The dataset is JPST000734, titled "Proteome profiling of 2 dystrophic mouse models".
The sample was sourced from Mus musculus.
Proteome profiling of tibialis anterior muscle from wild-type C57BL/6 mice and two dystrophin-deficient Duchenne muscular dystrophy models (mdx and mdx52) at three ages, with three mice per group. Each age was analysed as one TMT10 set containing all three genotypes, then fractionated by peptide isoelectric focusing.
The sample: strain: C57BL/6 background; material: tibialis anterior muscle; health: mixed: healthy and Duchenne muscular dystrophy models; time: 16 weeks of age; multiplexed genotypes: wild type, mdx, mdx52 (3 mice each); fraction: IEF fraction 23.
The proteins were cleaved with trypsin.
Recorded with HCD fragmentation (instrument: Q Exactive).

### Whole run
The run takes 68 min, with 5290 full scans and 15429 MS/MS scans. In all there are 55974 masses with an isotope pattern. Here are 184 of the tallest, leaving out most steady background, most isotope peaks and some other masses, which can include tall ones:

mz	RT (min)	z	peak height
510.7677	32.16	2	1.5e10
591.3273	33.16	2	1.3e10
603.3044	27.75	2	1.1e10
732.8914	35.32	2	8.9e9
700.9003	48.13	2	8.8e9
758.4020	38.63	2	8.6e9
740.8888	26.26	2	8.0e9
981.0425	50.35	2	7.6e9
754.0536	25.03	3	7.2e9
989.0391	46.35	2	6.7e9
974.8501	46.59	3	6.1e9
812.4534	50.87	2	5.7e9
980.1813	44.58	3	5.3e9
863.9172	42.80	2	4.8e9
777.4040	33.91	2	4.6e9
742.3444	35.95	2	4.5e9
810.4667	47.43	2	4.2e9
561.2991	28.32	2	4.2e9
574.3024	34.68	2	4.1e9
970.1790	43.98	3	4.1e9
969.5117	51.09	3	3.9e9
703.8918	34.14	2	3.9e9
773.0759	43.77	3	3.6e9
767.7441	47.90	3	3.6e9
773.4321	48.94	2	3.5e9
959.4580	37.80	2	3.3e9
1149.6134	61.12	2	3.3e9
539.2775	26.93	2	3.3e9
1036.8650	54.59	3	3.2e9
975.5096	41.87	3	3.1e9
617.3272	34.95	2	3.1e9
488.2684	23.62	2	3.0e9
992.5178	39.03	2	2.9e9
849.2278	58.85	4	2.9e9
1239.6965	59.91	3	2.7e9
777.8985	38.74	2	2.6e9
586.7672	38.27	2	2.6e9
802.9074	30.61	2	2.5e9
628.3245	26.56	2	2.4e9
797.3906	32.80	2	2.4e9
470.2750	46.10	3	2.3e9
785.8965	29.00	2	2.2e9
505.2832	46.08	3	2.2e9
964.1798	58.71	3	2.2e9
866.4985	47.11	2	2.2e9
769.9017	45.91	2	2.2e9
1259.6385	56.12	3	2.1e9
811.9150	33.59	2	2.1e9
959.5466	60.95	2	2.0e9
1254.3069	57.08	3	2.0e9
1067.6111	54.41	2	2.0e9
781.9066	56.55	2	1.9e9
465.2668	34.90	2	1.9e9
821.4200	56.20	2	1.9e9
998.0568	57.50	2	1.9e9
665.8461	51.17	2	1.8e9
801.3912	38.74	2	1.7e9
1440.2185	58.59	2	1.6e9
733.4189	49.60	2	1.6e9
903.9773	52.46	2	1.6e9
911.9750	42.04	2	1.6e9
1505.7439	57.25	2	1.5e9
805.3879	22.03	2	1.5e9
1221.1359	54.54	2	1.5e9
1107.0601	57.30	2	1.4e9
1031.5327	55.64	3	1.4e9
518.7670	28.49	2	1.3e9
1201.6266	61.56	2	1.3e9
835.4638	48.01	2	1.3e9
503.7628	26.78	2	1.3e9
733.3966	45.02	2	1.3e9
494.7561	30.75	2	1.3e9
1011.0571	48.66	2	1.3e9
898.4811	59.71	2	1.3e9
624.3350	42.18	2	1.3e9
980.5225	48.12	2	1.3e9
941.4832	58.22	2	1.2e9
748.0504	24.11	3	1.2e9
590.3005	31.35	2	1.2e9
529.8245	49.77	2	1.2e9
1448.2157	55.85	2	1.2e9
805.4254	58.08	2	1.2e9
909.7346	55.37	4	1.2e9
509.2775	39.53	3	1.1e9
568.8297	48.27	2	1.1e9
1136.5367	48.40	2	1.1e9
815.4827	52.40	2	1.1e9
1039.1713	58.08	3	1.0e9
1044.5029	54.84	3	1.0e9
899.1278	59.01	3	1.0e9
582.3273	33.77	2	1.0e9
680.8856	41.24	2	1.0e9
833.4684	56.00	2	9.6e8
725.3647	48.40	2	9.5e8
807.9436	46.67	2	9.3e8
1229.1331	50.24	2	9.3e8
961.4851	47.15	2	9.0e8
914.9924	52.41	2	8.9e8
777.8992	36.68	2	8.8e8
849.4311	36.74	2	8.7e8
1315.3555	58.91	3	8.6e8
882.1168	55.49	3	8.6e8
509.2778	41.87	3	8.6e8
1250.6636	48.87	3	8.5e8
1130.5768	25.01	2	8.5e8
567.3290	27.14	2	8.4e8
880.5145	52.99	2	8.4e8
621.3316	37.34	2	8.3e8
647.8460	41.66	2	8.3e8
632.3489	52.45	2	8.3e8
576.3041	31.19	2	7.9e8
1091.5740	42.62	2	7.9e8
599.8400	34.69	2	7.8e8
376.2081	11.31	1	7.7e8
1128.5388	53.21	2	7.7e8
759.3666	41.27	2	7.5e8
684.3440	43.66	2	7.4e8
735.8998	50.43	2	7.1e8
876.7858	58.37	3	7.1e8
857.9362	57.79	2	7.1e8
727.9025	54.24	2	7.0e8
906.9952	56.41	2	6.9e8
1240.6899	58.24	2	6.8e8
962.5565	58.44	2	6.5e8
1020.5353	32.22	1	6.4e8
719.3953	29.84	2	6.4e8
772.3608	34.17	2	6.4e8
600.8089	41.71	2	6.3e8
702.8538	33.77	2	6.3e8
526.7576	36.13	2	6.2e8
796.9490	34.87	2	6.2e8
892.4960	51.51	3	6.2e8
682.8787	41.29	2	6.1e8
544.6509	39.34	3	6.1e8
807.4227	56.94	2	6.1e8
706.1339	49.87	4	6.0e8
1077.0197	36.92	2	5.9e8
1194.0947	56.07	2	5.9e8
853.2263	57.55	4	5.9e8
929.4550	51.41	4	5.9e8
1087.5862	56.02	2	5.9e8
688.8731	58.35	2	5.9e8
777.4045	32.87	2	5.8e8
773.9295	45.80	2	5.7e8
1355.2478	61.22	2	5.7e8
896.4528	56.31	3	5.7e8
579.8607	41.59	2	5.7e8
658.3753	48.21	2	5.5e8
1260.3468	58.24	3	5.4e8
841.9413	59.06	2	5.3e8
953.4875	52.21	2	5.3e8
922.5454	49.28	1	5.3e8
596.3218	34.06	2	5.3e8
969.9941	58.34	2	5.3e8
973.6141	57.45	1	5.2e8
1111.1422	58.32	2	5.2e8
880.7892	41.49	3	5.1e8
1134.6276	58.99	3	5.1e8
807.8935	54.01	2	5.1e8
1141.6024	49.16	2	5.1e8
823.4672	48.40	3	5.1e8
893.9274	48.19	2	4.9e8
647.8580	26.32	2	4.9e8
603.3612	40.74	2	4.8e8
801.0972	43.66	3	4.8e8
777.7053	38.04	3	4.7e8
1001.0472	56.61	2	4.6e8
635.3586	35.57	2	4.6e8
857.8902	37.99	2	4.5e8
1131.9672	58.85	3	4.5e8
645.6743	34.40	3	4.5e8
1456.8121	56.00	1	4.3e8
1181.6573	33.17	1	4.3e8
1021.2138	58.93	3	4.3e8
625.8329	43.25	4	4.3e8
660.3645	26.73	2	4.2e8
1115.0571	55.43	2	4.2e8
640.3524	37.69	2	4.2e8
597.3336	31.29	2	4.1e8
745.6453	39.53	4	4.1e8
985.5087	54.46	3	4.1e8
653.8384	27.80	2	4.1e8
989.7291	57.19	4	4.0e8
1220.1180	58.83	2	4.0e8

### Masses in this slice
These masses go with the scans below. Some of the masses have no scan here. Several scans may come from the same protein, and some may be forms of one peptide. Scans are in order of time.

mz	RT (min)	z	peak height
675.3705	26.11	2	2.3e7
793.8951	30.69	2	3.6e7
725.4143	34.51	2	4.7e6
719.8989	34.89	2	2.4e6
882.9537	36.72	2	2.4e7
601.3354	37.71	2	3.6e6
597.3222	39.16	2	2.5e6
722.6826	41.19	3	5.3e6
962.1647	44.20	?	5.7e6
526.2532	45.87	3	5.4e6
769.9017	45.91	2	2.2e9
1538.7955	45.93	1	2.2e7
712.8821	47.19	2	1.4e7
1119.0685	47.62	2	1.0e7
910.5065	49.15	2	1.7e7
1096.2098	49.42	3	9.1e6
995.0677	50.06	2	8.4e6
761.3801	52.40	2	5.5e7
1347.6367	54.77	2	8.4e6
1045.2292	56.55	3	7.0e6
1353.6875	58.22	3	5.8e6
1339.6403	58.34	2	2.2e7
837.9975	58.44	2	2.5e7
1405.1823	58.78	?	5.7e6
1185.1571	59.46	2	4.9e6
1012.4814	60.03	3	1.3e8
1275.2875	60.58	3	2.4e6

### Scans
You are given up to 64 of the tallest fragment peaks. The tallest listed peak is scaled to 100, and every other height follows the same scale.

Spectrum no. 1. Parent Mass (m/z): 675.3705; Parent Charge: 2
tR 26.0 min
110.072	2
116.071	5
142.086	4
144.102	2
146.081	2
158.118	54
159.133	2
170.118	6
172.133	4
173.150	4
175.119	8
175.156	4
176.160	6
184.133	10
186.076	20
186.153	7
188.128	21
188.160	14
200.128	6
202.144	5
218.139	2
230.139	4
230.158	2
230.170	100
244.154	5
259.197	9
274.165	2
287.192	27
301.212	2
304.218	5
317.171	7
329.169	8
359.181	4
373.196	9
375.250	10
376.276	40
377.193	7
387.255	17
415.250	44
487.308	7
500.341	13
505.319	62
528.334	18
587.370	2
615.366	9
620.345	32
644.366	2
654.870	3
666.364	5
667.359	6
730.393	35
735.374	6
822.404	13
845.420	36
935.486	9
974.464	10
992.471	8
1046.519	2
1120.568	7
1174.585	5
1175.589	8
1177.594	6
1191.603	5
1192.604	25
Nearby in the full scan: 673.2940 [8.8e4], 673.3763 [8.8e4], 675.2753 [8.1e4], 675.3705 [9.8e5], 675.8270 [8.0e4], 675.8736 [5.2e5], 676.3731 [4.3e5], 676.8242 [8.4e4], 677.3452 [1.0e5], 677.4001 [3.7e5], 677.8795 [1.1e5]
Putative peptide: [+229.1629]-GQLSDDEK[+229.1629] (high, 99%)
Source protein: Myosin-11 (Myh11, O08638)
Peaks accounted for:
- intact tag, 230.17
- a1, 259.20
- b1, 287.19
- y4-18^2, 359.18
- y1, 376.28
- a2, 387.26
- b2, 415.25
- y2-18, 487.31
- a3, 500.34
- y2, 505.32
- b3, 528.33
- a4, 587.37
- b4, 615.37
- y3, 620.35
- precursor-18^2, 666.36
- b5, 730.39
- y4, 735.37
- y5, 822.40
- b6, 845.42
- y6, 935.49
- b7, 974.46
- y7-17, 1046.52

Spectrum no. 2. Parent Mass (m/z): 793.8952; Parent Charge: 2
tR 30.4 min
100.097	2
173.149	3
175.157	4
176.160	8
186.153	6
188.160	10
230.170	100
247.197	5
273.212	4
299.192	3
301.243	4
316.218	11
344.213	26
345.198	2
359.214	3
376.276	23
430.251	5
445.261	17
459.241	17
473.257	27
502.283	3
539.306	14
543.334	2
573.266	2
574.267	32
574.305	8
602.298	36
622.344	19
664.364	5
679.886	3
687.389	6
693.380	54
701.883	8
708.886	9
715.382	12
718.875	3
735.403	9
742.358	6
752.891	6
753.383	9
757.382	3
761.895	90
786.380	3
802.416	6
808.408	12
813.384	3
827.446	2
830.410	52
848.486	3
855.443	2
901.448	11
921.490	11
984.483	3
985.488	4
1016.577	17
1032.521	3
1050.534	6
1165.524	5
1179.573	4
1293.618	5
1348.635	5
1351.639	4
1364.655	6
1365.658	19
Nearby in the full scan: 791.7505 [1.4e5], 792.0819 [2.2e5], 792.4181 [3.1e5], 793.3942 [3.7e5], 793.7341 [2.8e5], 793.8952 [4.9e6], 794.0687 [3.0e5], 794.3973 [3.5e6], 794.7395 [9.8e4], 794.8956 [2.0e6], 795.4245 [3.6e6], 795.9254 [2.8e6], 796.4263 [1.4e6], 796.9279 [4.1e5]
Putative peptide: [+229.1629]-NEELDAM[+15.9949]M[+31.9898]K[+229.1629] (fairly high, 90%)
Source protein: Myosin regulatory light chain 11 (Myl11, P97457)
Peaks accounted for:
- intact tag, 230.17
- a1, 316.22
- b1, 344.21
- y1, 376.28
- a2, 445.26
- b2, 473.26
- y2, 539.31
- a3, 574.31
- b3, 602.30
- y3-64, 622.34
- a4, 687.39
- y4-64, 693.38
- b4, 715.38
- y4, 757.38
- precursor-64^2, 761.90
- a5, 802.42
- y5-64, 808.41
- b5-17, 813.38
- b5, 830.41
- b6, 901.45
- y6-64, 921.49
- b7-64, 984.48
- y6, 985.49
- y7-64, 1050.53
- y8-64, 1179.57

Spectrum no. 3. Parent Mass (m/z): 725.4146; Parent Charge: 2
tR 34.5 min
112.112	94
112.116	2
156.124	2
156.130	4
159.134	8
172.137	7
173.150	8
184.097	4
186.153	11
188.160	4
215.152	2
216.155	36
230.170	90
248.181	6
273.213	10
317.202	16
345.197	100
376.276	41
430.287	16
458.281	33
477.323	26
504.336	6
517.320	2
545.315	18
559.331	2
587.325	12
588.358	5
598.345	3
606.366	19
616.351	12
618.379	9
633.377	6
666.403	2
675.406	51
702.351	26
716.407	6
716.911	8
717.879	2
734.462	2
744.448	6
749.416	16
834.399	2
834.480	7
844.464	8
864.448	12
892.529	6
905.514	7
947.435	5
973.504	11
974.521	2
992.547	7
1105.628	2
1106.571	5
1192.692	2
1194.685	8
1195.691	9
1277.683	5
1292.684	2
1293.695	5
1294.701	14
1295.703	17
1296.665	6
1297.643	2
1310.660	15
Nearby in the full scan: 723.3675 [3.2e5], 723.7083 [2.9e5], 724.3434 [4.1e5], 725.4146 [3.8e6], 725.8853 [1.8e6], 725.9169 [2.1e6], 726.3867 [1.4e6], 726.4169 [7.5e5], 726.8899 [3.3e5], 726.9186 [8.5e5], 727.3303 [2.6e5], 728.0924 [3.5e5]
Putative peptide: [+229.1629]-DLSAK[+100.0160]ETK[+229.1629] (fairly high, 90%)
Source protein: Parvalbumin alpha (Pvalb, P32848)
Peaks accounted for:
- intact tag, 230.17
- a1, 317.20
- b1, 345.20
- y1, 376.28
- a2, 430.29
- b2, 458.28
- y2, 477.32
- a3, 517.32
- b3, 545.32
- y3-18, 588.36
- b4-18, 598.35
- y3, 606.37
- b4, 616.35
- precursor-18^2, 716.41
- precursor-18^2 iso1, 716.91
- y4, 834.48
- b5, 844.46
- y5, 905.51
- b6, 973.50
- y6, 992.55
- y7, 1105.63

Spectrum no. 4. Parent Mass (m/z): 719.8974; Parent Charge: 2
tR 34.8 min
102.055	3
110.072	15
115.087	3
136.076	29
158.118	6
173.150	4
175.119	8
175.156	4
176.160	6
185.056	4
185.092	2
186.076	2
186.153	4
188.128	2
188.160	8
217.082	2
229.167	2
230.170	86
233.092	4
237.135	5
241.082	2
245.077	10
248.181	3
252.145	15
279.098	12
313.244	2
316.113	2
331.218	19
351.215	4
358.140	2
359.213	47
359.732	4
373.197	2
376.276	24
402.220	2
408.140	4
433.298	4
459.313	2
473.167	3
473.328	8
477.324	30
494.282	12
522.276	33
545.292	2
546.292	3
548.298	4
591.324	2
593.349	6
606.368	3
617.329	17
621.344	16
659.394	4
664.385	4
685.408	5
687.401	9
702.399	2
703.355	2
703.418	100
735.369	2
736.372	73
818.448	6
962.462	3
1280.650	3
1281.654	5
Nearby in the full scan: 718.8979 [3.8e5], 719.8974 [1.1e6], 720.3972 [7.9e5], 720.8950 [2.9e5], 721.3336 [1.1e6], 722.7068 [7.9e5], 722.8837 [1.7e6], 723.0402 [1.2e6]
Putative peptide: [+229.1629]-EYVDPETK[+229.1629] (high, 99%)
Source protein: Casein kinase I isoform gamma-1 (Csnk1g1, Q8BTH8)
Peaks accounted for:
- immonium E, 102.06
- immonium Y, 136.08
- intact tag, 230.17
- a1, 331.22
- b1, 359.21
- y1, 376.28
- y2-18, 459.31
- y2, 477.32
- a2, 494.28
- b2, 522.28
- a3, 593.35
- y3, 606.37
- b3, 621.34
- y4-18, 685.41
- y4, 703.42
- b4, 736.37
- y5, 818.45
- b6, 962.46

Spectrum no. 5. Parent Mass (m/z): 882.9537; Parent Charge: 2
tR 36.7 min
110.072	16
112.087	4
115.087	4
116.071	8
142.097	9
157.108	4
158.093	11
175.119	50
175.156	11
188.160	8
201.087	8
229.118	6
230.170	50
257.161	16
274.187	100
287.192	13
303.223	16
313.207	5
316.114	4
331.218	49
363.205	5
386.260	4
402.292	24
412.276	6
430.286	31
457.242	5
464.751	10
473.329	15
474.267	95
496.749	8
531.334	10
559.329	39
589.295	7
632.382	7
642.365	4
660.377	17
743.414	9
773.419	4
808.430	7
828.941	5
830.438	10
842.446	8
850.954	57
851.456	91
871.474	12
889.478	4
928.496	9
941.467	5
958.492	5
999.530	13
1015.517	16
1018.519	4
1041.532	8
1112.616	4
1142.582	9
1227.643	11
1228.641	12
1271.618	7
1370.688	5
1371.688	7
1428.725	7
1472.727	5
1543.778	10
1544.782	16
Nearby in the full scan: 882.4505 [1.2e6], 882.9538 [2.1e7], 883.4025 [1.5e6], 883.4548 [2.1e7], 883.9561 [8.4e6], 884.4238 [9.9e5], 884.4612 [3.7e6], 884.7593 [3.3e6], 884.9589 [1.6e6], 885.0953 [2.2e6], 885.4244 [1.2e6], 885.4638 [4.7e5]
Putative peptide: [+229.1629]-TVETM[+15.9949]QGALDAEVR (high, 99%)
Source protein: Myosin-3 (Myh3, P13541)
Peaks accounted for:
- immonium R-17, 112.09
- y1-18, 157.11
- y1-17, 158.09
- y1, 175.12
- int. AE, 201.09
- int. VE, 229.12
- intact tag, 230.17
- y2-17, 257.16
- y2, 274.19
- a1, 303.22
- int. DAE, 316.11
- b1, 331.22
- a2, 402.29
- b2-18, 412.28
- b2, 430.29
- y4-17, 457.24
- y4, 474.27
- a3, 531.33
- b3, 559.33
- y5, 589.30
- a4, 632.38
- b4-18, 642.37
- b4, 660.38
- b5-64, 743.41
- y7, 773.42
- y8, 830.44
- precursor-64^2, 850.95
- precursor-64^2 iso1, 851.46
- b6-64, 871.47
- b7-64, 928.50
- y9-17, 941.47
- y9, 958.49
- b8-64, 999.53
- y10-64, 1041.53
- b9-64, 1112.62
- y11-64, 1142.58
- b10-64, 1227.64
- b10-64 iso1, 1228.64
- y12-64, 1271.62
- y13-64, 1370.69
- y13-64 iso1, 1371.69

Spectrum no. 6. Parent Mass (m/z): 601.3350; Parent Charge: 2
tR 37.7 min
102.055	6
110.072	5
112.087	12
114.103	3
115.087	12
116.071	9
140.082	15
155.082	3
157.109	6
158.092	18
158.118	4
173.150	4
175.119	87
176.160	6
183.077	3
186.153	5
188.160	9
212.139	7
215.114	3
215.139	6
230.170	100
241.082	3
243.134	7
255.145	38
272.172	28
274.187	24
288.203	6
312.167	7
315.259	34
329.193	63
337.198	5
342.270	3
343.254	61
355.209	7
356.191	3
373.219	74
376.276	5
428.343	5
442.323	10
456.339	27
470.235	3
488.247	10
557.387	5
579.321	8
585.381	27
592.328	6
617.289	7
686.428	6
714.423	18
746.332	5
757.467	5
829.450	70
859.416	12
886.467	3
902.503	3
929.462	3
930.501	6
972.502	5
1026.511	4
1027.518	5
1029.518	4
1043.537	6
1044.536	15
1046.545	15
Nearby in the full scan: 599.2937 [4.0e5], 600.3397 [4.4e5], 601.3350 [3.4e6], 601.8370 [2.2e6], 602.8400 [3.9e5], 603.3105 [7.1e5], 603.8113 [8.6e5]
Putative peptide: [+229.1629]-LLEEDTPR (high, 99%)
Source protein: Supervillin (Svil, Q8K4L3)
Peaks accounted for:
- immonium E, 102.06
- immonium R-17, 112.09
- y1-18, 157.11
- y1-17, 158.09
- y1, 175.12
- int. LE-28, 215.14
- intact tag, 230.17
- int. LE, 243.13
- y2-17, 255.15
- y2, 272.17
- a1, 315.26
- b1, 343.25
- y3-18, 355.21
- y3-17, 356.19
- y3, 373.22
- a2, 428.34
- b2, 456.34
- y4-18, 470.24
- y4, 488.25
- a3, 557.39
- b3, 585.38
- precursor-18^2, 592.33
- y5, 617.29
- a4, 686.43
- b4, 714.42
- y6, 746.33
- b5, 829.45
- y7, 859.42
- a6, 902.50
- b6, 930.50

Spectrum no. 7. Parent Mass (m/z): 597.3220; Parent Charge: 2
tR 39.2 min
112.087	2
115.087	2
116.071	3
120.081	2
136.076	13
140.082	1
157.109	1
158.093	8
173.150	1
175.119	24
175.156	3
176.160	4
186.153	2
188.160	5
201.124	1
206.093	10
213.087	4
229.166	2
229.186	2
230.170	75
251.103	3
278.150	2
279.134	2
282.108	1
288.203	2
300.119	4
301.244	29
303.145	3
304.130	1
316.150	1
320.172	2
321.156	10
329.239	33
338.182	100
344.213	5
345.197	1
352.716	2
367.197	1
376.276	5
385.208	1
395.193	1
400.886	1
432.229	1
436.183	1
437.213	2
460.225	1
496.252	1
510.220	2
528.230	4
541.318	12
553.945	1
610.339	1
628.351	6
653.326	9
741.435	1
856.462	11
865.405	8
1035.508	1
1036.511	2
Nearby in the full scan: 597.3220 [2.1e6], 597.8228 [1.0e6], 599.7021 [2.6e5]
Putative peptide: [+229.1629]-VPDSIDYR (high, 99%)
Source protein: Cathepsin K (Ctsk, P55097)
Peaks accounted for:
- immonium R-17, 112.09
- immonium Y, 136.08
- y1-18, 157.11
- y1-17, 158.09
- y1, 175.12
- int. SI, 201.12
- int. PD, 213.09
- intact tag, 230.17
- int. PDS-18, 282.11
- int. PDS, 300.12
- a1, 301.24
- int. DSI, 316.15
- y2-18, 320.17
- y2-17, 321.16
- b1, 329.24
- y2, 338.18
- y3-17, 436.18
- int. PDSID, 528.23
- b3, 541.32
- b4-18, 610.34
- b4, 628.35
- y5, 653.33
- b5, 741.44
- b6, 856.46
- y7, 865.41

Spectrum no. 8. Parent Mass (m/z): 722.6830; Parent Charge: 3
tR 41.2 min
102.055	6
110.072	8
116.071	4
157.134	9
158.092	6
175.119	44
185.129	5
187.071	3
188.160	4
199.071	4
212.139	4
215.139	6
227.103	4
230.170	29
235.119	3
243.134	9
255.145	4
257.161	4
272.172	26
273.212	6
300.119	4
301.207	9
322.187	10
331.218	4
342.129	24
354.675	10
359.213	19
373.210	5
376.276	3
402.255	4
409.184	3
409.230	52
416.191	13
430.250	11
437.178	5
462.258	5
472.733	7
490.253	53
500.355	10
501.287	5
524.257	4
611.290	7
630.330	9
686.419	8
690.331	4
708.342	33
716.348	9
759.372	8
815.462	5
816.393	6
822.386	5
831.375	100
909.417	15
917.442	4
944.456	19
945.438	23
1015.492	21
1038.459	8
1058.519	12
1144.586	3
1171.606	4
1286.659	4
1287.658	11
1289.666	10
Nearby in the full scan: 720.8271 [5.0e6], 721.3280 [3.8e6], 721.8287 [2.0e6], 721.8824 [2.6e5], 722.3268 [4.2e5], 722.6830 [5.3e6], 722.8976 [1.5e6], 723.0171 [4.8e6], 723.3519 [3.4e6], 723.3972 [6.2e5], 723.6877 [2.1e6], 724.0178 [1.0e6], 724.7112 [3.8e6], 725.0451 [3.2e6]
Putative peptide: [+229.1629]-EMPEDLALESNPSDHPR (high, 99%)
Source protein: Cyclin-Y-like protein 1 (Ccnyl1, D3YUJ3)
Peaks accounted for:
- immonium E, 102.06
- immonium H, 110.07
- int. LA-28, 157.13
- y1-17, 158.09
- y1, 175.12
- int. LA, 185.13
- int. LE-28, 215.14
- int. PE, 227.10
- intact tag, 230.17
- int. HP, 235.12
- int. LE, 243.13
- y2-17, 255.15
- y2, 272.17
- int. PSD, 300.12
- a1, 331.22
- int. PED, 342.13
- y6^2, 354.68
- b1, 359.21
- y3, 409.23
- int. PSDH, 437.18
- a2, 462.26
- b2, 490.25
- y4, 524.26
- y5, 611.29
- y6-18, 690.33
- y6, 708.34
- b4, 716.35
- y7, 822.39
- b5, 831.38
- y8, 909.42
- b6, 944.46
- b7, 1015.49
- y9, 1038.46
Apparently also in the isolation window: [+229.1629]-AEAEEGELLVR (2+), giving b2 430.25, y4 500.36, b3 501.29, b4 630.33, y6 686.42, b5 759.37, y7 815.46, b6 816.39, b7 945.44, b8 1058.52, y10 1144.59, b9 1171.61

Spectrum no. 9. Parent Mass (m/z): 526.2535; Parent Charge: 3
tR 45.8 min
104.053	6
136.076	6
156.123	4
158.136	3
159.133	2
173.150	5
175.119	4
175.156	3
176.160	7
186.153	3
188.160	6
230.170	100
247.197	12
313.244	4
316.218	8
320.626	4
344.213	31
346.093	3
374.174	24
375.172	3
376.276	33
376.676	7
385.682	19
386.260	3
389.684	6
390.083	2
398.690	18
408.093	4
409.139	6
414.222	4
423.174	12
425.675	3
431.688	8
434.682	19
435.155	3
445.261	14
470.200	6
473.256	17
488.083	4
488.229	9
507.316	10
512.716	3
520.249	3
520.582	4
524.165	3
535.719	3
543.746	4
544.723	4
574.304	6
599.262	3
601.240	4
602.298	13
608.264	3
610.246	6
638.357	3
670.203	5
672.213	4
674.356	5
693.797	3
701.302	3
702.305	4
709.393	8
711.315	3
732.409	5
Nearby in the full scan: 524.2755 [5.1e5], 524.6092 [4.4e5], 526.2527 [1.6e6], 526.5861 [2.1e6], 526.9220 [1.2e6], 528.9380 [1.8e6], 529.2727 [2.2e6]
Putative peptide: no peptide assigned

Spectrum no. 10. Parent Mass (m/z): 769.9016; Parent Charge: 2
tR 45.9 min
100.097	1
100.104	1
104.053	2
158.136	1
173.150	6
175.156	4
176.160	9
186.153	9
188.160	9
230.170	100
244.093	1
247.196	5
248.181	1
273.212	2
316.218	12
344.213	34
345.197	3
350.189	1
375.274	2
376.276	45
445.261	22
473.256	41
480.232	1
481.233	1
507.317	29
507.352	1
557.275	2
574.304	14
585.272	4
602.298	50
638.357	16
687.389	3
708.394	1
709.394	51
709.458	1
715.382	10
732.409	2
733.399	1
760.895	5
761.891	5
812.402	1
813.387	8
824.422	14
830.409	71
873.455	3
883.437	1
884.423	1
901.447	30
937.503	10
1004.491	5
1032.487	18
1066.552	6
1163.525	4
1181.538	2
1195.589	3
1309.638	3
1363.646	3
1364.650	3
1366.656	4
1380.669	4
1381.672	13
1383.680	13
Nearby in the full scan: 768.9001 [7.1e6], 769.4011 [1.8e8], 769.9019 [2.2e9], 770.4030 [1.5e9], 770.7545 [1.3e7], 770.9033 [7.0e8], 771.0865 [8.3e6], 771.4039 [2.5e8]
Compared with scan 2, the neutral mass is about 47.99 Da lighter. The peaks in common include that scan's b1, b2, b3, b4, b5, b6 and y1. Moved by the same mass: that scan's y4 to 709.39, y6 to 937.50.
Putative peptide: [+229.1629]-NEELDAMMK[+229.1629] (high, 99%)
Source protein: Myosin regulatory light chain 11 (Myl11, P97457)
Peaks accounted for:
- immonium M, 104.05
- intact tag, 230.17
- a1, 316.22
- b1, 344.21
- y1, 376.28
- a2, 445.26
- b2, 473.26
- y2, 507.32
- a3, 574.30
- b3-17, 585.27
- b3, 602.30
- y3, 638.36
- a4, 687.39
- y4, 709.39
- b4, 715.38
- precursor-18^2, 760.90
- b5-18, 812.40
- b5-17, 813.39
- y5, 824.42
- b5, 830.41
- a6, 873.46
- b6-18, 883.44
- b6-17, 884.42
- b6, 901.45
- y6, 937.50
- a7, 1004.49
- b7, 1032.49
- y7, 1066.55
- b8, 1163.53
- y8, 1195.59

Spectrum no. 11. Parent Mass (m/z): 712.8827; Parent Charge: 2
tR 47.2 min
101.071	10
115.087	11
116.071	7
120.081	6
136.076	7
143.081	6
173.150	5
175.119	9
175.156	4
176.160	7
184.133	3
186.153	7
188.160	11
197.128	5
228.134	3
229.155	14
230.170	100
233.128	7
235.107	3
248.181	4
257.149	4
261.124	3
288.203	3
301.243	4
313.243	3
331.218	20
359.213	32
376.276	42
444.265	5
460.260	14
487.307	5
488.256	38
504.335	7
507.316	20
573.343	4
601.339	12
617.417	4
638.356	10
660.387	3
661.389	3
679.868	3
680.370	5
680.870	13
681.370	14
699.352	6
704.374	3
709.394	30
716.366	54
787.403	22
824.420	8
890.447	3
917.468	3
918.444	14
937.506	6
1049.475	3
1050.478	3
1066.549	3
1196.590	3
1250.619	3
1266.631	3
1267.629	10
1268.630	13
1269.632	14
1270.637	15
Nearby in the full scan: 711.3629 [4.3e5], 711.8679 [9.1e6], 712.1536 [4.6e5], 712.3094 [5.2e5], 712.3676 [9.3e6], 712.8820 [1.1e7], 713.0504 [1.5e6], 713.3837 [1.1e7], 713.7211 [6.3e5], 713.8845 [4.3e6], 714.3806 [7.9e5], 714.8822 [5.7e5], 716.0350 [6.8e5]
Compared with scan 10, this peptide measures about 114.04 Da lighter. Recurring here: that scan's y1, y2, y3, y4, y5, y6 and y7. Moved by the same mass: that scan's b2 to 359.21 (b1 here), b3 to 488.26 (b2 here), b4 to 601.34 (b3 here), b5 to 716.37 (b4 here), b6 to 787.40 (b5 here).
Putative peptide: [+229.1629]-EELDAMMK[+229.1629] (high, 99%)
Source protein: Myosin regulatory light chain 11 (Myl11, P97457)
Peaks accounted for:
- intact tag, 230.17
- a1, 331.22
- b1, 359.21
- y1, 376.28
- a2, 460.26
- b2, 488.26
- y2, 507.32
- a3, 573.34
- b3, 601.34
- y3, 638.36
- y4, 709.39
- b4, 716.37
- b5, 787.40
- y5, 824.42
- a6, 890.45
- b6, 918.44
- y6, 937.51
- b7, 1049.48
- b7 iso1, 1050.48
- y7, 1066.55

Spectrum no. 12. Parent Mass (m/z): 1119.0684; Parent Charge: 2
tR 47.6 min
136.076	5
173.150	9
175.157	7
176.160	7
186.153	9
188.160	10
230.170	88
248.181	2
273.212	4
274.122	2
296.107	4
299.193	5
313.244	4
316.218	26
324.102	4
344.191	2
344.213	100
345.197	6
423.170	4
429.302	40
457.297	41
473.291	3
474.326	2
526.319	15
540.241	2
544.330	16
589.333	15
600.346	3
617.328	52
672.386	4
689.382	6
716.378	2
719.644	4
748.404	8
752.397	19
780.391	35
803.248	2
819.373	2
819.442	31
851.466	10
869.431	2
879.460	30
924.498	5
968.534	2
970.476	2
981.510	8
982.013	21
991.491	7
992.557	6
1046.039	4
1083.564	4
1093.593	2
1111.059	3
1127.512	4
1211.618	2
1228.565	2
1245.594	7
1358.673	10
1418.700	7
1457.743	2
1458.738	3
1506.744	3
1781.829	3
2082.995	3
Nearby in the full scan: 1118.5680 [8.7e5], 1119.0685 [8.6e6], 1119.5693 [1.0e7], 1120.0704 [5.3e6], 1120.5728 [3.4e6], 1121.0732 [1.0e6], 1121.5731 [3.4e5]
Putative peptide: [+229.1629]-NIC[+57.0215]YVITH[+15.9949]GDAK[+229.1629]DQE (fairly high, 90%)
Source protein: Myosin regulatory light chain 11 (Myl11, P97457)
Peaks accounted for:
- immonium Y, 136.08
- intact tag, 230.17
- int. IC[+57.0215], 274.12
- int. C[+57.0215]Y-28, 296.11
- a1, 316.22
- int. C[+57.0215]Y, 324.10
- b1, 344.21
- int. C[+57.0215]YV, 423.17
- a2, 429.30
- b2, 457.30
- int. K[+229.1629]D, 473.29
- int. DAK[+229.1629], 544.33
- a3, 589.33
- b3, 617.33
- int. AK[+229.1629]DQ, 672.39
- y4, 748.40
- a4, 752.40
- b4, 780.39
- y5, 819.44
- a5, 851.47
- b5, 879.46
- b13^2, 981.51
- y7, 991.49
- b7, 1093.59
- y8-17, 1127.51
- y9-17, 1228.57
- y9, 1245.59
- y10, 1358.67
- b10, 1418.70
- y11, 1457.74
- y11 iso1, 1458.74

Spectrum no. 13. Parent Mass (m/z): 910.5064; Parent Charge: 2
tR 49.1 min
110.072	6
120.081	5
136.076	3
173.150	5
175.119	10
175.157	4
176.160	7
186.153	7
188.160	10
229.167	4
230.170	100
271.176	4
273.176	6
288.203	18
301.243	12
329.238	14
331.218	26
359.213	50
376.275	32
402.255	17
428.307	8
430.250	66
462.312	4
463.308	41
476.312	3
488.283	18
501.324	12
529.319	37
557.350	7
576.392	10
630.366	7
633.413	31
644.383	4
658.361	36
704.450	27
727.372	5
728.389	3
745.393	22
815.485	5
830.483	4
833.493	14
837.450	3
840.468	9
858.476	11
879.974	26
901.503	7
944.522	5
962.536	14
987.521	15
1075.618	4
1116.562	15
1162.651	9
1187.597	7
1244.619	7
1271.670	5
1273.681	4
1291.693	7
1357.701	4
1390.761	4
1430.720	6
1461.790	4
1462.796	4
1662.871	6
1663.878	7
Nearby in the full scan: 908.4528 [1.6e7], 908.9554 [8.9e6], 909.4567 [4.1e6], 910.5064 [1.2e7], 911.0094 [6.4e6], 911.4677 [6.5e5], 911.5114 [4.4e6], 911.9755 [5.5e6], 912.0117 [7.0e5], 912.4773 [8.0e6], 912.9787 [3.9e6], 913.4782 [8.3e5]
Putative peptide: [+229.1629]-EAVESLEEAGLSK[+229.1629] (high, 99%)
Source protein: EH domain binding protein 1-like 1 (Ehbp1l1, E9QP49)
Peaks accounted for:
- intact tag, 230.17
- a1, 331.22
- b1, 359.21
- y1, 376.28
- a2, 402.26
- b2, 430.25
- y2, 463.31
- a3, 501.32
- b3, 529.32
- y3, 576.39
- a4, 630.37
- y4, 633.41
- b4, 658.36
- y5, 704.45
- b5, 745.39
- y6-18, 815.49
- a6, 830.48
- y6, 833.49
- b6-18, 840.47
- b6, 858.48
- precursor-18^2, 901.50
- y7-18, 944.52
- y7, 962.54
- b7, 987.52
- y8, 1075.62
- b8, 1116.56
- y9, 1162.65
- b9, 1187.60
- b10, 1244.62
- y10-18, 1273.68
- y10, 1291.69
- b11, 1357.70
- y11, 1390.76
- y12, 1461.79
- y12 iso1, 1462.80

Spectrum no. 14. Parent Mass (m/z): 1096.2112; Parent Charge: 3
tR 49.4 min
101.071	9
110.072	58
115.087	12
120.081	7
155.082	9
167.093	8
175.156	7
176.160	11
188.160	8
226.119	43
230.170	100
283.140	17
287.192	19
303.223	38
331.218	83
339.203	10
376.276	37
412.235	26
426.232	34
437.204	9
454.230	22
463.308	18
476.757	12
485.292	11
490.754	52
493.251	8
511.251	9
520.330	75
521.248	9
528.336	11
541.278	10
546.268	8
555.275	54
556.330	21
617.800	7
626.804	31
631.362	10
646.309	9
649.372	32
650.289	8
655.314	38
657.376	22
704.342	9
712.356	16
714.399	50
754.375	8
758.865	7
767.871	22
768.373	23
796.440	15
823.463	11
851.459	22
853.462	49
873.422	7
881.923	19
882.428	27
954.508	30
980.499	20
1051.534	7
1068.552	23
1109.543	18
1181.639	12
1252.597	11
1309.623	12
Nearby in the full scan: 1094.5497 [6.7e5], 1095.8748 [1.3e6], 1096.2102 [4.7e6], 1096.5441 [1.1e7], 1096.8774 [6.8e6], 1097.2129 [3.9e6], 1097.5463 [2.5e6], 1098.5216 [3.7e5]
Putative peptide: [+229.1629]-TPGATGHEEE[+14.0157]GPQLDVEDLNTGFEGSK[+229.1629] (fairly high, 90%)
Source protein: Isoform 2 of Sarcalumenin (Srl, Q7TQ48-1)
Peaks accounted for:
- immonium Q, 101.07
- immonium H, 110.07
- immonium F, 120.08
- int. PG, 155.08
- int. PQ, 226.12
- intact tag, 230.17
- int. GPQ, 283.14
- a1, 303.22
- b1, 331.22
- int. PQL, 339.20
- y1, 376.28
- b7^2, 426.23
- int. PQLD, 454.23
- y2, 463.31
- b3, 485.29
- b8^2, 490.75
- y3, 520.33
- int. PGATGH, 521.25
- a4, 528.34
- b9-18^2, 546.27
- b9^2, 555.28
- b4, 556.33
- b10-18^2, 617.80
- b10^2, 626.80
- y4-18, 631.36
- b11-18^2, 646.31
- y4, 649.37
- b11^2, 655.31
- b5, 657.38
- b6, 714.40
- y12-17^2, 754.38
- b13-18^2, 758.87
- b13^2, 767.87
- b13^2 iso1, 768.37
- y5, 796.44
- a7, 823.46
- b7, 851.46
- y6, 853.46
- b15^2, 881.92
- b15^2 iso1, 882.43
- y7, 954.51
- b8, 980.50
- y8-17, 1051.53
- y8, 1068.55
- b9, 1109.54
- y9, 1181.64
- b10, 1252.60
- b11, 1309.62

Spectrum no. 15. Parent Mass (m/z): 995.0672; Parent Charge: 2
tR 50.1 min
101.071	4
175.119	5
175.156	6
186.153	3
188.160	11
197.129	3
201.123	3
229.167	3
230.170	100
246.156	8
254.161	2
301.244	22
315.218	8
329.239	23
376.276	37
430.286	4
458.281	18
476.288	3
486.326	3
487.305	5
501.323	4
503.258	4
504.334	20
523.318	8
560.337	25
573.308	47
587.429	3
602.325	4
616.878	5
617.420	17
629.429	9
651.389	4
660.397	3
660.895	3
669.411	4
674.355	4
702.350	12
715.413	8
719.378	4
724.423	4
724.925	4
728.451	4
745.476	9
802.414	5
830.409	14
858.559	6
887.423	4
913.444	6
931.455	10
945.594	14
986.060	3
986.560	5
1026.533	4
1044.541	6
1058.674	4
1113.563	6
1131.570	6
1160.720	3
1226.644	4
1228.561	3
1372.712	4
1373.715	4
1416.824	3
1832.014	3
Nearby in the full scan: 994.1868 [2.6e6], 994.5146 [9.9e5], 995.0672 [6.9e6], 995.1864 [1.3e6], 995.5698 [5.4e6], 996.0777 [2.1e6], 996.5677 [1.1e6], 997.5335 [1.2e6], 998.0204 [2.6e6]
Putative peptide: [+229.1629]-VEDEQTLSLQLQK[+229.1629] (high, 99%)
Source protein: Myosin-3 (Myh3, P13541)
Peaks accounted for:
- immonium Q, 101.07
- int. LS, 201.12
- intact tag, 230.17
- a1, 301.24
- b1, 329.24
- y1, 376.28
- a2, 430.29
- b2, 458.28
- y2-18, 486.33
- y2-17, 487.31
- y2, 504.33
- b3, 573.31
- y3, 617.42
- a4, 674.36
- b4, 702.35
- y4-17, 728.45
- y4, 745.48
- a5, 802.41
- b5, 830.41
- y5, 858.56
- b6-18, 913.44
- b6, 931.46
- y6, 945.59
- precursor-18^2, 986.06
- precursor-17^2, 986.56
- b7-18, 1026.53
- b7, 1044.54
- y7, 1058.67
- b8-18, 1113.56
- b8, 1131.57
- b9-18, 1226.64
- b10, 1372.71
- b10 iso1, 1373.72
- y10, 1416.82

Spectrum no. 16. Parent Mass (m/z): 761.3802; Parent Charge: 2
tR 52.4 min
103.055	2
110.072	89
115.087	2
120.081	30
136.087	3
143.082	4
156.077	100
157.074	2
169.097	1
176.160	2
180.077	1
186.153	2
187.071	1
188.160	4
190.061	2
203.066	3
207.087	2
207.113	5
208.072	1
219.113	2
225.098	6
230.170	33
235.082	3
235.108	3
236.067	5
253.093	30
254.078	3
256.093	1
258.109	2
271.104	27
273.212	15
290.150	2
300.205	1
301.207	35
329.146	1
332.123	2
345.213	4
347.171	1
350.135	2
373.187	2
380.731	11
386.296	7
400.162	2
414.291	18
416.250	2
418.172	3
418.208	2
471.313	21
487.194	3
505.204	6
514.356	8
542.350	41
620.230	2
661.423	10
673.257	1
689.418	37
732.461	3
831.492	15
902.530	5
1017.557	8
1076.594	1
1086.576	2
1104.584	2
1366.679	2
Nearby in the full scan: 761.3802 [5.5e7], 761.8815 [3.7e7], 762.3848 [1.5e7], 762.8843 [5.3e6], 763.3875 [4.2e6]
Putative peptide: [+229.1629]-AIGAFAAADSFDH (high, 99%)
Source protein: Parvalbumin alpha (Pvalb, P32848)
Peaks accounted for:
- immonium H, 110.07
- int. AA-28, 115.09
- immonium F, 120.08
- int. AA, 143.08
- y1, 156.08
- int. AD, 187.07
- int. DS, 203.07
- int. SF-28, 207.11
- int. AF, 219.11
- intact tag, 230.17
- int. SF, 235.11
- y2-18, 253.09
- int. AAD, 258.11
- y2, 271.10
- a1, 273.21
- int. AFA, 290.15
- b1, 301.21
- int. AAAD, 329.15
- int. DSF-18, 332.12
- int. GAFA, 347.17
- int. DSF, 350.14
- a2, 386.30
- y3-18, 400.16
- b2, 414.29
- y3, 418.17
- b3, 471.31
- y4-18, 487.19
- y4, 505.20
- a4, 514.36
- b4, 542.35
- y5, 620.23
- a5, 661.42
- y6-18, 673.26
- b5, 689.42
- b7, 831.49
- b8, 902.53
- b9, 1017.56
- a10, 1076.59
- b10-18, 1086.58
- b10, 1104.58
- b12, 1366.68

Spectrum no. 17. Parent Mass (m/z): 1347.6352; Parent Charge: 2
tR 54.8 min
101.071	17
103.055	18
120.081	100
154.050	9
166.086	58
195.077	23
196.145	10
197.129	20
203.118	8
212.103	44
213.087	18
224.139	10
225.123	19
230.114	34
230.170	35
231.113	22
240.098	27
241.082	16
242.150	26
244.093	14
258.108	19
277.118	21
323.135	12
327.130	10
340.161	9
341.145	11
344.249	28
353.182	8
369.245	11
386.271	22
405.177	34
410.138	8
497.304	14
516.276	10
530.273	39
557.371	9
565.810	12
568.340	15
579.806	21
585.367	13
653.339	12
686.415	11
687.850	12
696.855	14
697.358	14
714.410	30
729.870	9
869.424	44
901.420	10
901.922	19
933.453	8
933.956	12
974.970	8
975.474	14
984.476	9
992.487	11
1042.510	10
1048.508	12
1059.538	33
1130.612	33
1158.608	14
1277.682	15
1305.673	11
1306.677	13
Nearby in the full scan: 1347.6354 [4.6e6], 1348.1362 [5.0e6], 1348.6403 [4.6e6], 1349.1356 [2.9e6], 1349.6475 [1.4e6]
Putative peptide: [+229.1629]-RAGAEGSSNVFSM[+15.9949]FDQTQIQEF (fairly high, 90%)
Source protein: Myosin regulatory light chain 11 (Myl11, P97457)
Peaks accounted for:
- immonium Q, 101.07
- immonium F, 120.08
- y1, 166.09
- intact tag, 230.17
- int. GAE-18, 240.10
- int. GAE, 258.11
- y2-18, 277.12
- b1, 386.27
- y3-18, 405.18
- int. M[+15.9949]FD, 410.14
- b3-17, 497.30
- a4, 557.37
- b4-17, 568.34
- b4, 585.37
- b11^2, 653.34
- a5, 686.42
- b12-18^2, 687.85
- b12^2, 696.86
- b12^2 iso1, 697.36
- b5, 714.41
- b15^2, 901.42
- b15^2 iso1, 901.92
- b9-17, 1042.51
- b9, 1059.54
- a10, 1130.61
- b10, 1158.61
- a11, 1277.68
- b11, 1305.67
- b11 iso1, 1306.68

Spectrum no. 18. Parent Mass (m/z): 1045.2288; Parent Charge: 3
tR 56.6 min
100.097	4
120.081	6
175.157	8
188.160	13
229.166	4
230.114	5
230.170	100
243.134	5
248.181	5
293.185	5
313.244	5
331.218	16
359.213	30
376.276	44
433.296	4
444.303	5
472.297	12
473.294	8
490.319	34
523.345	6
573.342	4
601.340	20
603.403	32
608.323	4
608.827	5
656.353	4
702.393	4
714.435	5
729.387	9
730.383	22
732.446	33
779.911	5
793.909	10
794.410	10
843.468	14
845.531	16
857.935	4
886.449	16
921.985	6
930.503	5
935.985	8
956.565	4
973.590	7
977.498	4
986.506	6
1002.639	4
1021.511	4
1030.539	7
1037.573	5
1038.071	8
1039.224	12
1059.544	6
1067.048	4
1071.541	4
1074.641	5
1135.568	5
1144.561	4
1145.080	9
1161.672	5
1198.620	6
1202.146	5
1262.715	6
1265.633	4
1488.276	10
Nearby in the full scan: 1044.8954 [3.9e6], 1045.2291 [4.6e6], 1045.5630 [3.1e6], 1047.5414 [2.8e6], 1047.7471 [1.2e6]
Putative peptide: [+229.1629]-ELEELSERLEEAGGVTSTQIELNK[+229.1629] isolated at M+1 (high, 99%)
Source protein: Myosin-3 (Myh3, P13541)
Peaks accounted for:
- int. TQ, 230.11
- intact tag, 230.17
- int. LE, 243.13
- a1, 331.22
- b1, 359.21
- y1, 376.28
- a2, 444.30
- b2, 472.30
- y2-17, 473.29
- y2, 490.32
- a3, 573.34
- b3, 601.34
- y3, 603.40
- b8^2, 608.32
- b8^2 iso1, 608.83
- b9-17^2, 656.35
- y4-18, 714.44
- b10^2, 729.39
- b4, 730.38
- y4, 732.45
- b11^2, 793.91
- b11^2 iso1, 794.41
- b5, 843.47
- y5, 845.53
- b13^2, 857.94
- b14^2, 886.45
- b6, 930.50
- b15^2, 935.99
- y6-17, 956.57
- y6, 973.59
- b16-18^2, 977.50
- b16^2, 986.51
- b17-17^2, 1021.51
- y17^2, 1037.57
- y17^2 iso1, 1038.07
- precursor-17^3, 1039.22
- b7, 1059.54
- b18-18^2, 1071.54
- y7, 1074.64
- b19-18^2, 1135.57
- y8, 1161.67
- b8-17, 1198.62
- y20^2, 1202.15
- y9, 1262.72
- b21^2, 1265.63

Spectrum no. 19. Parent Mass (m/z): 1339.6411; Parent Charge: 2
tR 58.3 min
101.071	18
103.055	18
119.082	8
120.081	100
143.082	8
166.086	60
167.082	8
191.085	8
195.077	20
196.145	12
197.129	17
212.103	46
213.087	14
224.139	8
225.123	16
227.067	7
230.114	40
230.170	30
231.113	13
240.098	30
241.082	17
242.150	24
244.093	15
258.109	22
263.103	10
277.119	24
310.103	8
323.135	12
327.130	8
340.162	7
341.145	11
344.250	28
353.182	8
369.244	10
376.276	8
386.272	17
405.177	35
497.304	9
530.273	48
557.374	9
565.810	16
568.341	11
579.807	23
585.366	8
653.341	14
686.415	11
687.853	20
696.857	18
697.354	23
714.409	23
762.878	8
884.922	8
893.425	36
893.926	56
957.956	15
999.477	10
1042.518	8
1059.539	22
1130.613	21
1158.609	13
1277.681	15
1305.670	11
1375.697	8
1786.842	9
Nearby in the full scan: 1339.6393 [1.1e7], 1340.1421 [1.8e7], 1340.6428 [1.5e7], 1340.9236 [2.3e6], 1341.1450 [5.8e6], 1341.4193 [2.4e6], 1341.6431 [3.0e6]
Against scan 17, this peptide measures about 15.99 Da lighter. The peaks in common include that scan's b4, b5, b9, b10, b11, b11^2, b12^2 and y1.
Putative peptide: [+229.1629]-RAGAEGSSNVFSMFDQTQIQEF (fairly high, 90%)
Source protein: Myosin regulatory light chain 11 (Myl11, P97457)
Peaks accounted for:
- immonium Q, 101.07
- immonium F, 120.08
- y1, 166.09
- intact tag, 230.17
- int. GAE-18, 240.10
- int. GAE, 258.11
- y2-18, 277.12
- b1, 386.27
- y3-18, 405.18
- b3-17, 497.30
- a4, 557.37
- b4-17, 568.34
- b4, 585.37
- b11^2, 653.34
- a5, 686.42
- b12-18^2, 687.85
- b12^2, 696.86
- b12^2 iso1, 697.35
- b5, 714.41
- b9-17, 1042.52
- b9, 1059.54
- a10, 1130.61
- b10, 1158.61
- a11, 1277.68
- b11, 1305.67

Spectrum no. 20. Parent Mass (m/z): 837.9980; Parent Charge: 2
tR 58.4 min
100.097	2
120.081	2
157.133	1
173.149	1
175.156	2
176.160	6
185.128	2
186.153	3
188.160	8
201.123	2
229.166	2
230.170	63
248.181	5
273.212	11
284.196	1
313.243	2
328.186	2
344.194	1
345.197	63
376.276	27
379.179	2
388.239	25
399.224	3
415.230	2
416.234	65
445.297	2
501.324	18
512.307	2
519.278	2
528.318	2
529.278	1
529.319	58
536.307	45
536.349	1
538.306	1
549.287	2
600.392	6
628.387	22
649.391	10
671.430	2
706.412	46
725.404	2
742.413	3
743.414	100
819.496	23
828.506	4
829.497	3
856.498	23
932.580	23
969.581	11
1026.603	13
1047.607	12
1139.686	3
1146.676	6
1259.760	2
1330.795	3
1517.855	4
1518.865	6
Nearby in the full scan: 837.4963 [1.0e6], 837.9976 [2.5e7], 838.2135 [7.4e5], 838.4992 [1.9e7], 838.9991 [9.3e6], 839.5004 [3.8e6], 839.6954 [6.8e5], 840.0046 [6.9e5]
Putative peptide: [+229.1629]-DALVDIIGIC[+57.0215]K[+229.1629] (high, 99%)
Source protein: Replication protein A 70 kDa DNA-binding subunit (Rpa1, Q8VEE4)
Peaks accounted for:
- int. AL-28, 157.13
- int. AL, 185.13
- intact tag, 230.17
- int. ALV, 284.20
- int. LVD, 328.19
- b1, 345.20
- y1, 376.28
- a2, 388.24
- int. ALVD, 399.22
- b2, 416.23
- a3, 501.32
- y2-17, 519.28
- b3, 529.32
- y2, 536.31
- a4, 600.39
- b4, 628.39
- y3, 649.39
- y4, 706.41
- b5-18, 725.40
- b5, 743.41
- y5, 819.50
- a6, 828.51
- b6, 856.50
- y6, 932.58
- b7, 969.58
- b8, 1026.60
- y7, 1047.61
- b9, 1139.69
- y8, 1146.68
- y9, 1259.76
- y10, 1330.80

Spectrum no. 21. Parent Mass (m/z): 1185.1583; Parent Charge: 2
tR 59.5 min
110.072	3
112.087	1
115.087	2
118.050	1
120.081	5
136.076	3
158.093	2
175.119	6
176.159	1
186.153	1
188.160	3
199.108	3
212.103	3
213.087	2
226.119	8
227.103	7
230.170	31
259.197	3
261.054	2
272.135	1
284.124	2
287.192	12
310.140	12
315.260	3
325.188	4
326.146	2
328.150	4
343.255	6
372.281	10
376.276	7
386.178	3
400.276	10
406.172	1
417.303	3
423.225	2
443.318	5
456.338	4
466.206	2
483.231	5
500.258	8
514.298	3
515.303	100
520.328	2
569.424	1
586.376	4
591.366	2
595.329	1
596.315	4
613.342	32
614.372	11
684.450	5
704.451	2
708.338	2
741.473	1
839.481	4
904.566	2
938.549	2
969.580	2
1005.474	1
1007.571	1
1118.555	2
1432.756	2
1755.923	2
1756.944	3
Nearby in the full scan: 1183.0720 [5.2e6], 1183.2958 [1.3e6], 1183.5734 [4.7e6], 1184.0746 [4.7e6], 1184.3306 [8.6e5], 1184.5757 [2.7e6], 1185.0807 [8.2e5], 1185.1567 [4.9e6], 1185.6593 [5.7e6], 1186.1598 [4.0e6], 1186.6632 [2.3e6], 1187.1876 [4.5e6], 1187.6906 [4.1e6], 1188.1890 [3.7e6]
Putative peptide: [+229.1629]-GLDVPQVSLIINYDLPNNR (high, 99%)
Source protein: Eukaryotic initiation factor 4A-III (Eif4a3, Q91VC3)
Peaks accounted for:
- immonium R-17, 112.09
- immonium Y, 136.08
- y1-17, 158.09
- y1, 175.12
- int. PN, 212.10
- int. PQ, 226.12
- intact tag, 230.17
- a1, 259.20
- y2-17, 272.14
- b1, 287.19
- int. VPQ, 325.19
- int. PNN, 326.15
- a2, 372.28
- y3-17, 386.18
- b2, 400.28
- y4-17, 483.23
- y4, 500.26
- b3, 515.30
- a4, 586.38
- y5-17, 596.32
- y5, 613.34
- b4, 614.37
- b6, 839.48
- b7, 938.55
- y8, 1005.47
- b8-18, 1007.57
- y9, 1118.56

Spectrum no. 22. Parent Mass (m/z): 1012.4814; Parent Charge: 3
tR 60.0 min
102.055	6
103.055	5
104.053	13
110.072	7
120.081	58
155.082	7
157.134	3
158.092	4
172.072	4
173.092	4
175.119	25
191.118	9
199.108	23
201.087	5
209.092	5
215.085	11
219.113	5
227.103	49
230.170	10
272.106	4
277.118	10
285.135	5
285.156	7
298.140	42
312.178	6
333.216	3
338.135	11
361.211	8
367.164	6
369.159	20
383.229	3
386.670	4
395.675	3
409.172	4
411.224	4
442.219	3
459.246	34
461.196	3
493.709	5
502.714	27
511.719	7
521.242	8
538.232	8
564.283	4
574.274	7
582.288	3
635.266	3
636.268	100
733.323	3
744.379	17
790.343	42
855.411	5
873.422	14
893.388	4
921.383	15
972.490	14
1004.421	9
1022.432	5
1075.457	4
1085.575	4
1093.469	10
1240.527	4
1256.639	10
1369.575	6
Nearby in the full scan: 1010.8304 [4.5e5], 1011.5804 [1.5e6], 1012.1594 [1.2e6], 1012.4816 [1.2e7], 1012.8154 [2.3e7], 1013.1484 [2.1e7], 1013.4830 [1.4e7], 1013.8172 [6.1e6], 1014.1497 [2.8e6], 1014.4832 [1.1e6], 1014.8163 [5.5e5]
Putative peptide: [+229.1629]-MC[+57.0215]DPGMTAFEPEALGNLVEGLDFHR (high, 99%)
Source protein: Calcium/calmodulin-dependent protein kinase type II subunit alpha (Camk2a, P11798)
Peaks accounted for:
- immonium E, 102.06
- immonium M, 104.05
- immonium H, 110.07
- immonium F, 120.08
- int. PG, 155.08
- y1-17, 158.09
- int. GN, 172.07
- int. TA, 173.09
- y1, 175.12
- int. AF-28, 191.12
- int. EP-28, 199.11
- int. EA, 201.09
- int. EP-18, 209.09
- int. AF, 219.11
- int. EP, 227.10
- intact tag, 230.17
- int. FE, 277.12
- int. FH, 285.14
- int. LGN, 285.16
- int. PEA, 298.14
- y2, 312.18
- a1, 333.22
- b1, 361.21
- int. PEAL, 411.22
- y3-17, 442.22
- y3, 459.25
- b2, 521.24
- y4, 574.27
- int. PEALGN, 582.29
- b3, 636.27
- b4, 733.32
- y6, 744.38
- b5, 790.34
- y7-18, 855.41
- y7, 873.42
- a6, 893.39
- b6, 921.38
- y8, 972.49
- b7-18, 1004.42
- b7, 1022.43
- b8-18, 1075.46
- y9, 1085.58
- b8, 1093.47
- b9, 1240.53
- y11, 1256.64
- b10, 1369.58

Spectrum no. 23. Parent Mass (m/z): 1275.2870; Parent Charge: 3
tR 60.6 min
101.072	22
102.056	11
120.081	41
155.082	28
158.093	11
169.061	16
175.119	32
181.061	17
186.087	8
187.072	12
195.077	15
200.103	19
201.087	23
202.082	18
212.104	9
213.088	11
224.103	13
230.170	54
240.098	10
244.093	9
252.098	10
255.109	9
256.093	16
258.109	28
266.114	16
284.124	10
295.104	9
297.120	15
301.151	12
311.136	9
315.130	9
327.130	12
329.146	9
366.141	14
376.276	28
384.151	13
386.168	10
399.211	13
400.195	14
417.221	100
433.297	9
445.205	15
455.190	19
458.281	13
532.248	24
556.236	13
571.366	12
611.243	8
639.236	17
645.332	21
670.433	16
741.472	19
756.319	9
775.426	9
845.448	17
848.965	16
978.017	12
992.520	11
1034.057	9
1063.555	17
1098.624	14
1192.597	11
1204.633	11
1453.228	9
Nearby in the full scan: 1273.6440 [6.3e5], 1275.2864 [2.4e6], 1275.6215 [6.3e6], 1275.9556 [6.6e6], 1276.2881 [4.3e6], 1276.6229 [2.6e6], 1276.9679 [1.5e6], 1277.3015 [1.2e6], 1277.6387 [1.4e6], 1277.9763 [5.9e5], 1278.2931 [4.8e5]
Putative peptide: AGAEGSSNVFSMFDQTQIQEFK[+229.1629]EAFTVIDQNR (fairly high, 90%)
Source protein: Myosin regulatory light chain 11 (Myl11, P97457)
Peaks accounted for:
- a2, 101.07
- immonium E, 102.06
- immonium F, 120.08
- y1-17, 158.09
- int. EG-18, 169.06
- y1, 175.12
- int. EG, 187.07
- b3, 200.10
- int. AE, 201.09
- int. SN, 202.08
- intact tag, 230.17
- int. QE-18, 240.10
- int. DQ, 244.09
- int. QE, 258.11
- a4, 301.15
- b4-18, 311.14
- int. GAEG, 315.13
- b4, 329.15
- b5, 386.17
- y3-18, 399.21
- y3-17, 400.20
- y3, 417.22
- b6-18, 455.19
- y4, 532.25
- y5, 645.33
- b9-17, 756.32
- y11^2, 775.43
- y7, 845.45
- y12^2, 848.97
- y8, 992.52
- y15^2, 1034.06
- y9, 1063.56
- y10, 1192.60

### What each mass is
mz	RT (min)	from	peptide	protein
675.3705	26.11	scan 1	[+229.1629]-GQLSDDEK[+229.1629]	Myh11
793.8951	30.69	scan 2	[+229.1629]-NEELDAM[+15.9949]M[+31.9898]K[+229.1629]	Myl11
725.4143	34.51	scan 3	[+229.1629]-DLSAK[+100.0160]ETK[+229.1629]	Pvalb
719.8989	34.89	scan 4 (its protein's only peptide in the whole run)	[+229.1629]-EYVDPETK[+229.1629]	Csnk1g1 (rests on one peptide)
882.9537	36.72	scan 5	[+229.1629]-TVETM[+15.9949]QGALDAEVR	Myh3
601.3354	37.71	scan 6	[+229.1629]-LLEEDTPR	Svil
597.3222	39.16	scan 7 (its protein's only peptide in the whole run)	[+229.1629]-VPDSIDYR	Ctsk (rests on one peptide)
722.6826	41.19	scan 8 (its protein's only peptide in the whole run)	[+229.1629]-EMPEDLALESNPSDHPR	Ccnyl1 (rests on one peptide)
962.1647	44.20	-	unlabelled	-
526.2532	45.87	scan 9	unlabelled	-
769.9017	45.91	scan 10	[+229.1629]-NEELDAMMK[+229.1629]	Myl11
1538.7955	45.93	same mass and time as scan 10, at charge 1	[+229.1629]-NEELDAMMK[+229.1629]	Myl11
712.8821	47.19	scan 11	[+229.1629]-EELDAMMK[+229.1629]	Myl11
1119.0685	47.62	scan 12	[+229.1629]-NIC[+57.0215]YVITH[+15.9949]GDAK[+229.1629]DQE	Myl11
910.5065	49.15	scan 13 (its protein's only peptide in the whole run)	[+229.1629]-EAVESLEEAGLSK[+229.1629]	Ehbp1l1 (rests on one peptide)
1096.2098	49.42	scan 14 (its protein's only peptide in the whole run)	[+229.1629]-TPGATGHEEE[+14.0157]GPQLDVEDLNTGFEGSK[+229.1629]	Srl (rests on one peptide)
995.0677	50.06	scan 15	[+229.1629]-VEDEQTLSLQLQK[+229.1629]	Myh3
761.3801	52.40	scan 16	[+229.1629]-AIGAFAAADSFDH	Pvalb
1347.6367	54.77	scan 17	[+229.1629]-RAGAEGSSNVFSM[+15.9949]FDQTQIQEF	Myl11
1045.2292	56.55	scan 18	[+229.1629]-ELEELSERLEEAGGVTSTQIELNK[+229.1629] isolated at M+1	Myh3
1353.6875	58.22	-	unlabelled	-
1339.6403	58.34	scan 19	[+229.1629]-RAGAEGSSNVFSMFDQTQIQEF	Myl11
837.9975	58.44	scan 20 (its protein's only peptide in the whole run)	[+229.1629]-DALVDIIGIC[+57.0215]K[+229.1629]	Rpa1 (rests on one peptide)
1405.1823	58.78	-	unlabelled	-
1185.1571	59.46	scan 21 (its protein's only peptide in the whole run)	[+229.1629]-GLDVPQVSLIINYDLPNNR	Eif4a3 (rests on one peptide)
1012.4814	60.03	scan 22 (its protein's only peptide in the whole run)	[+229.1629]-MC[+57.0215]DPGMTAFEPEALGNLVEGLDFHR	Camk2a (rests on one peptide)
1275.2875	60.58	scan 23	AGAEGSSNVFSMFDQTQIQEFK[+229.1629]EAFTVIDQNR	Myl11

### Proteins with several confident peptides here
- Scans 2, 10, 11, 12, 17, 19 and 23: 5 peptides of Myosin regulatory light chain 11 (Myl11, P97457). These scans cover residues 9-41, 64-72 and 155-169 of its 169 residues.
- Scans 3 and 16: 2 peptides of Parvalbumin alpha (Pvalb, P32848). These scans cover residues 15-27 and 77-84 of its 110 residues.
- Scans 5, 15 and 18: 3 peptides of Myosin-3 (Myh3, P13541). These scans cover residues 1095-1107, 1143-1166 and 1594-1607 of its 1940 residues.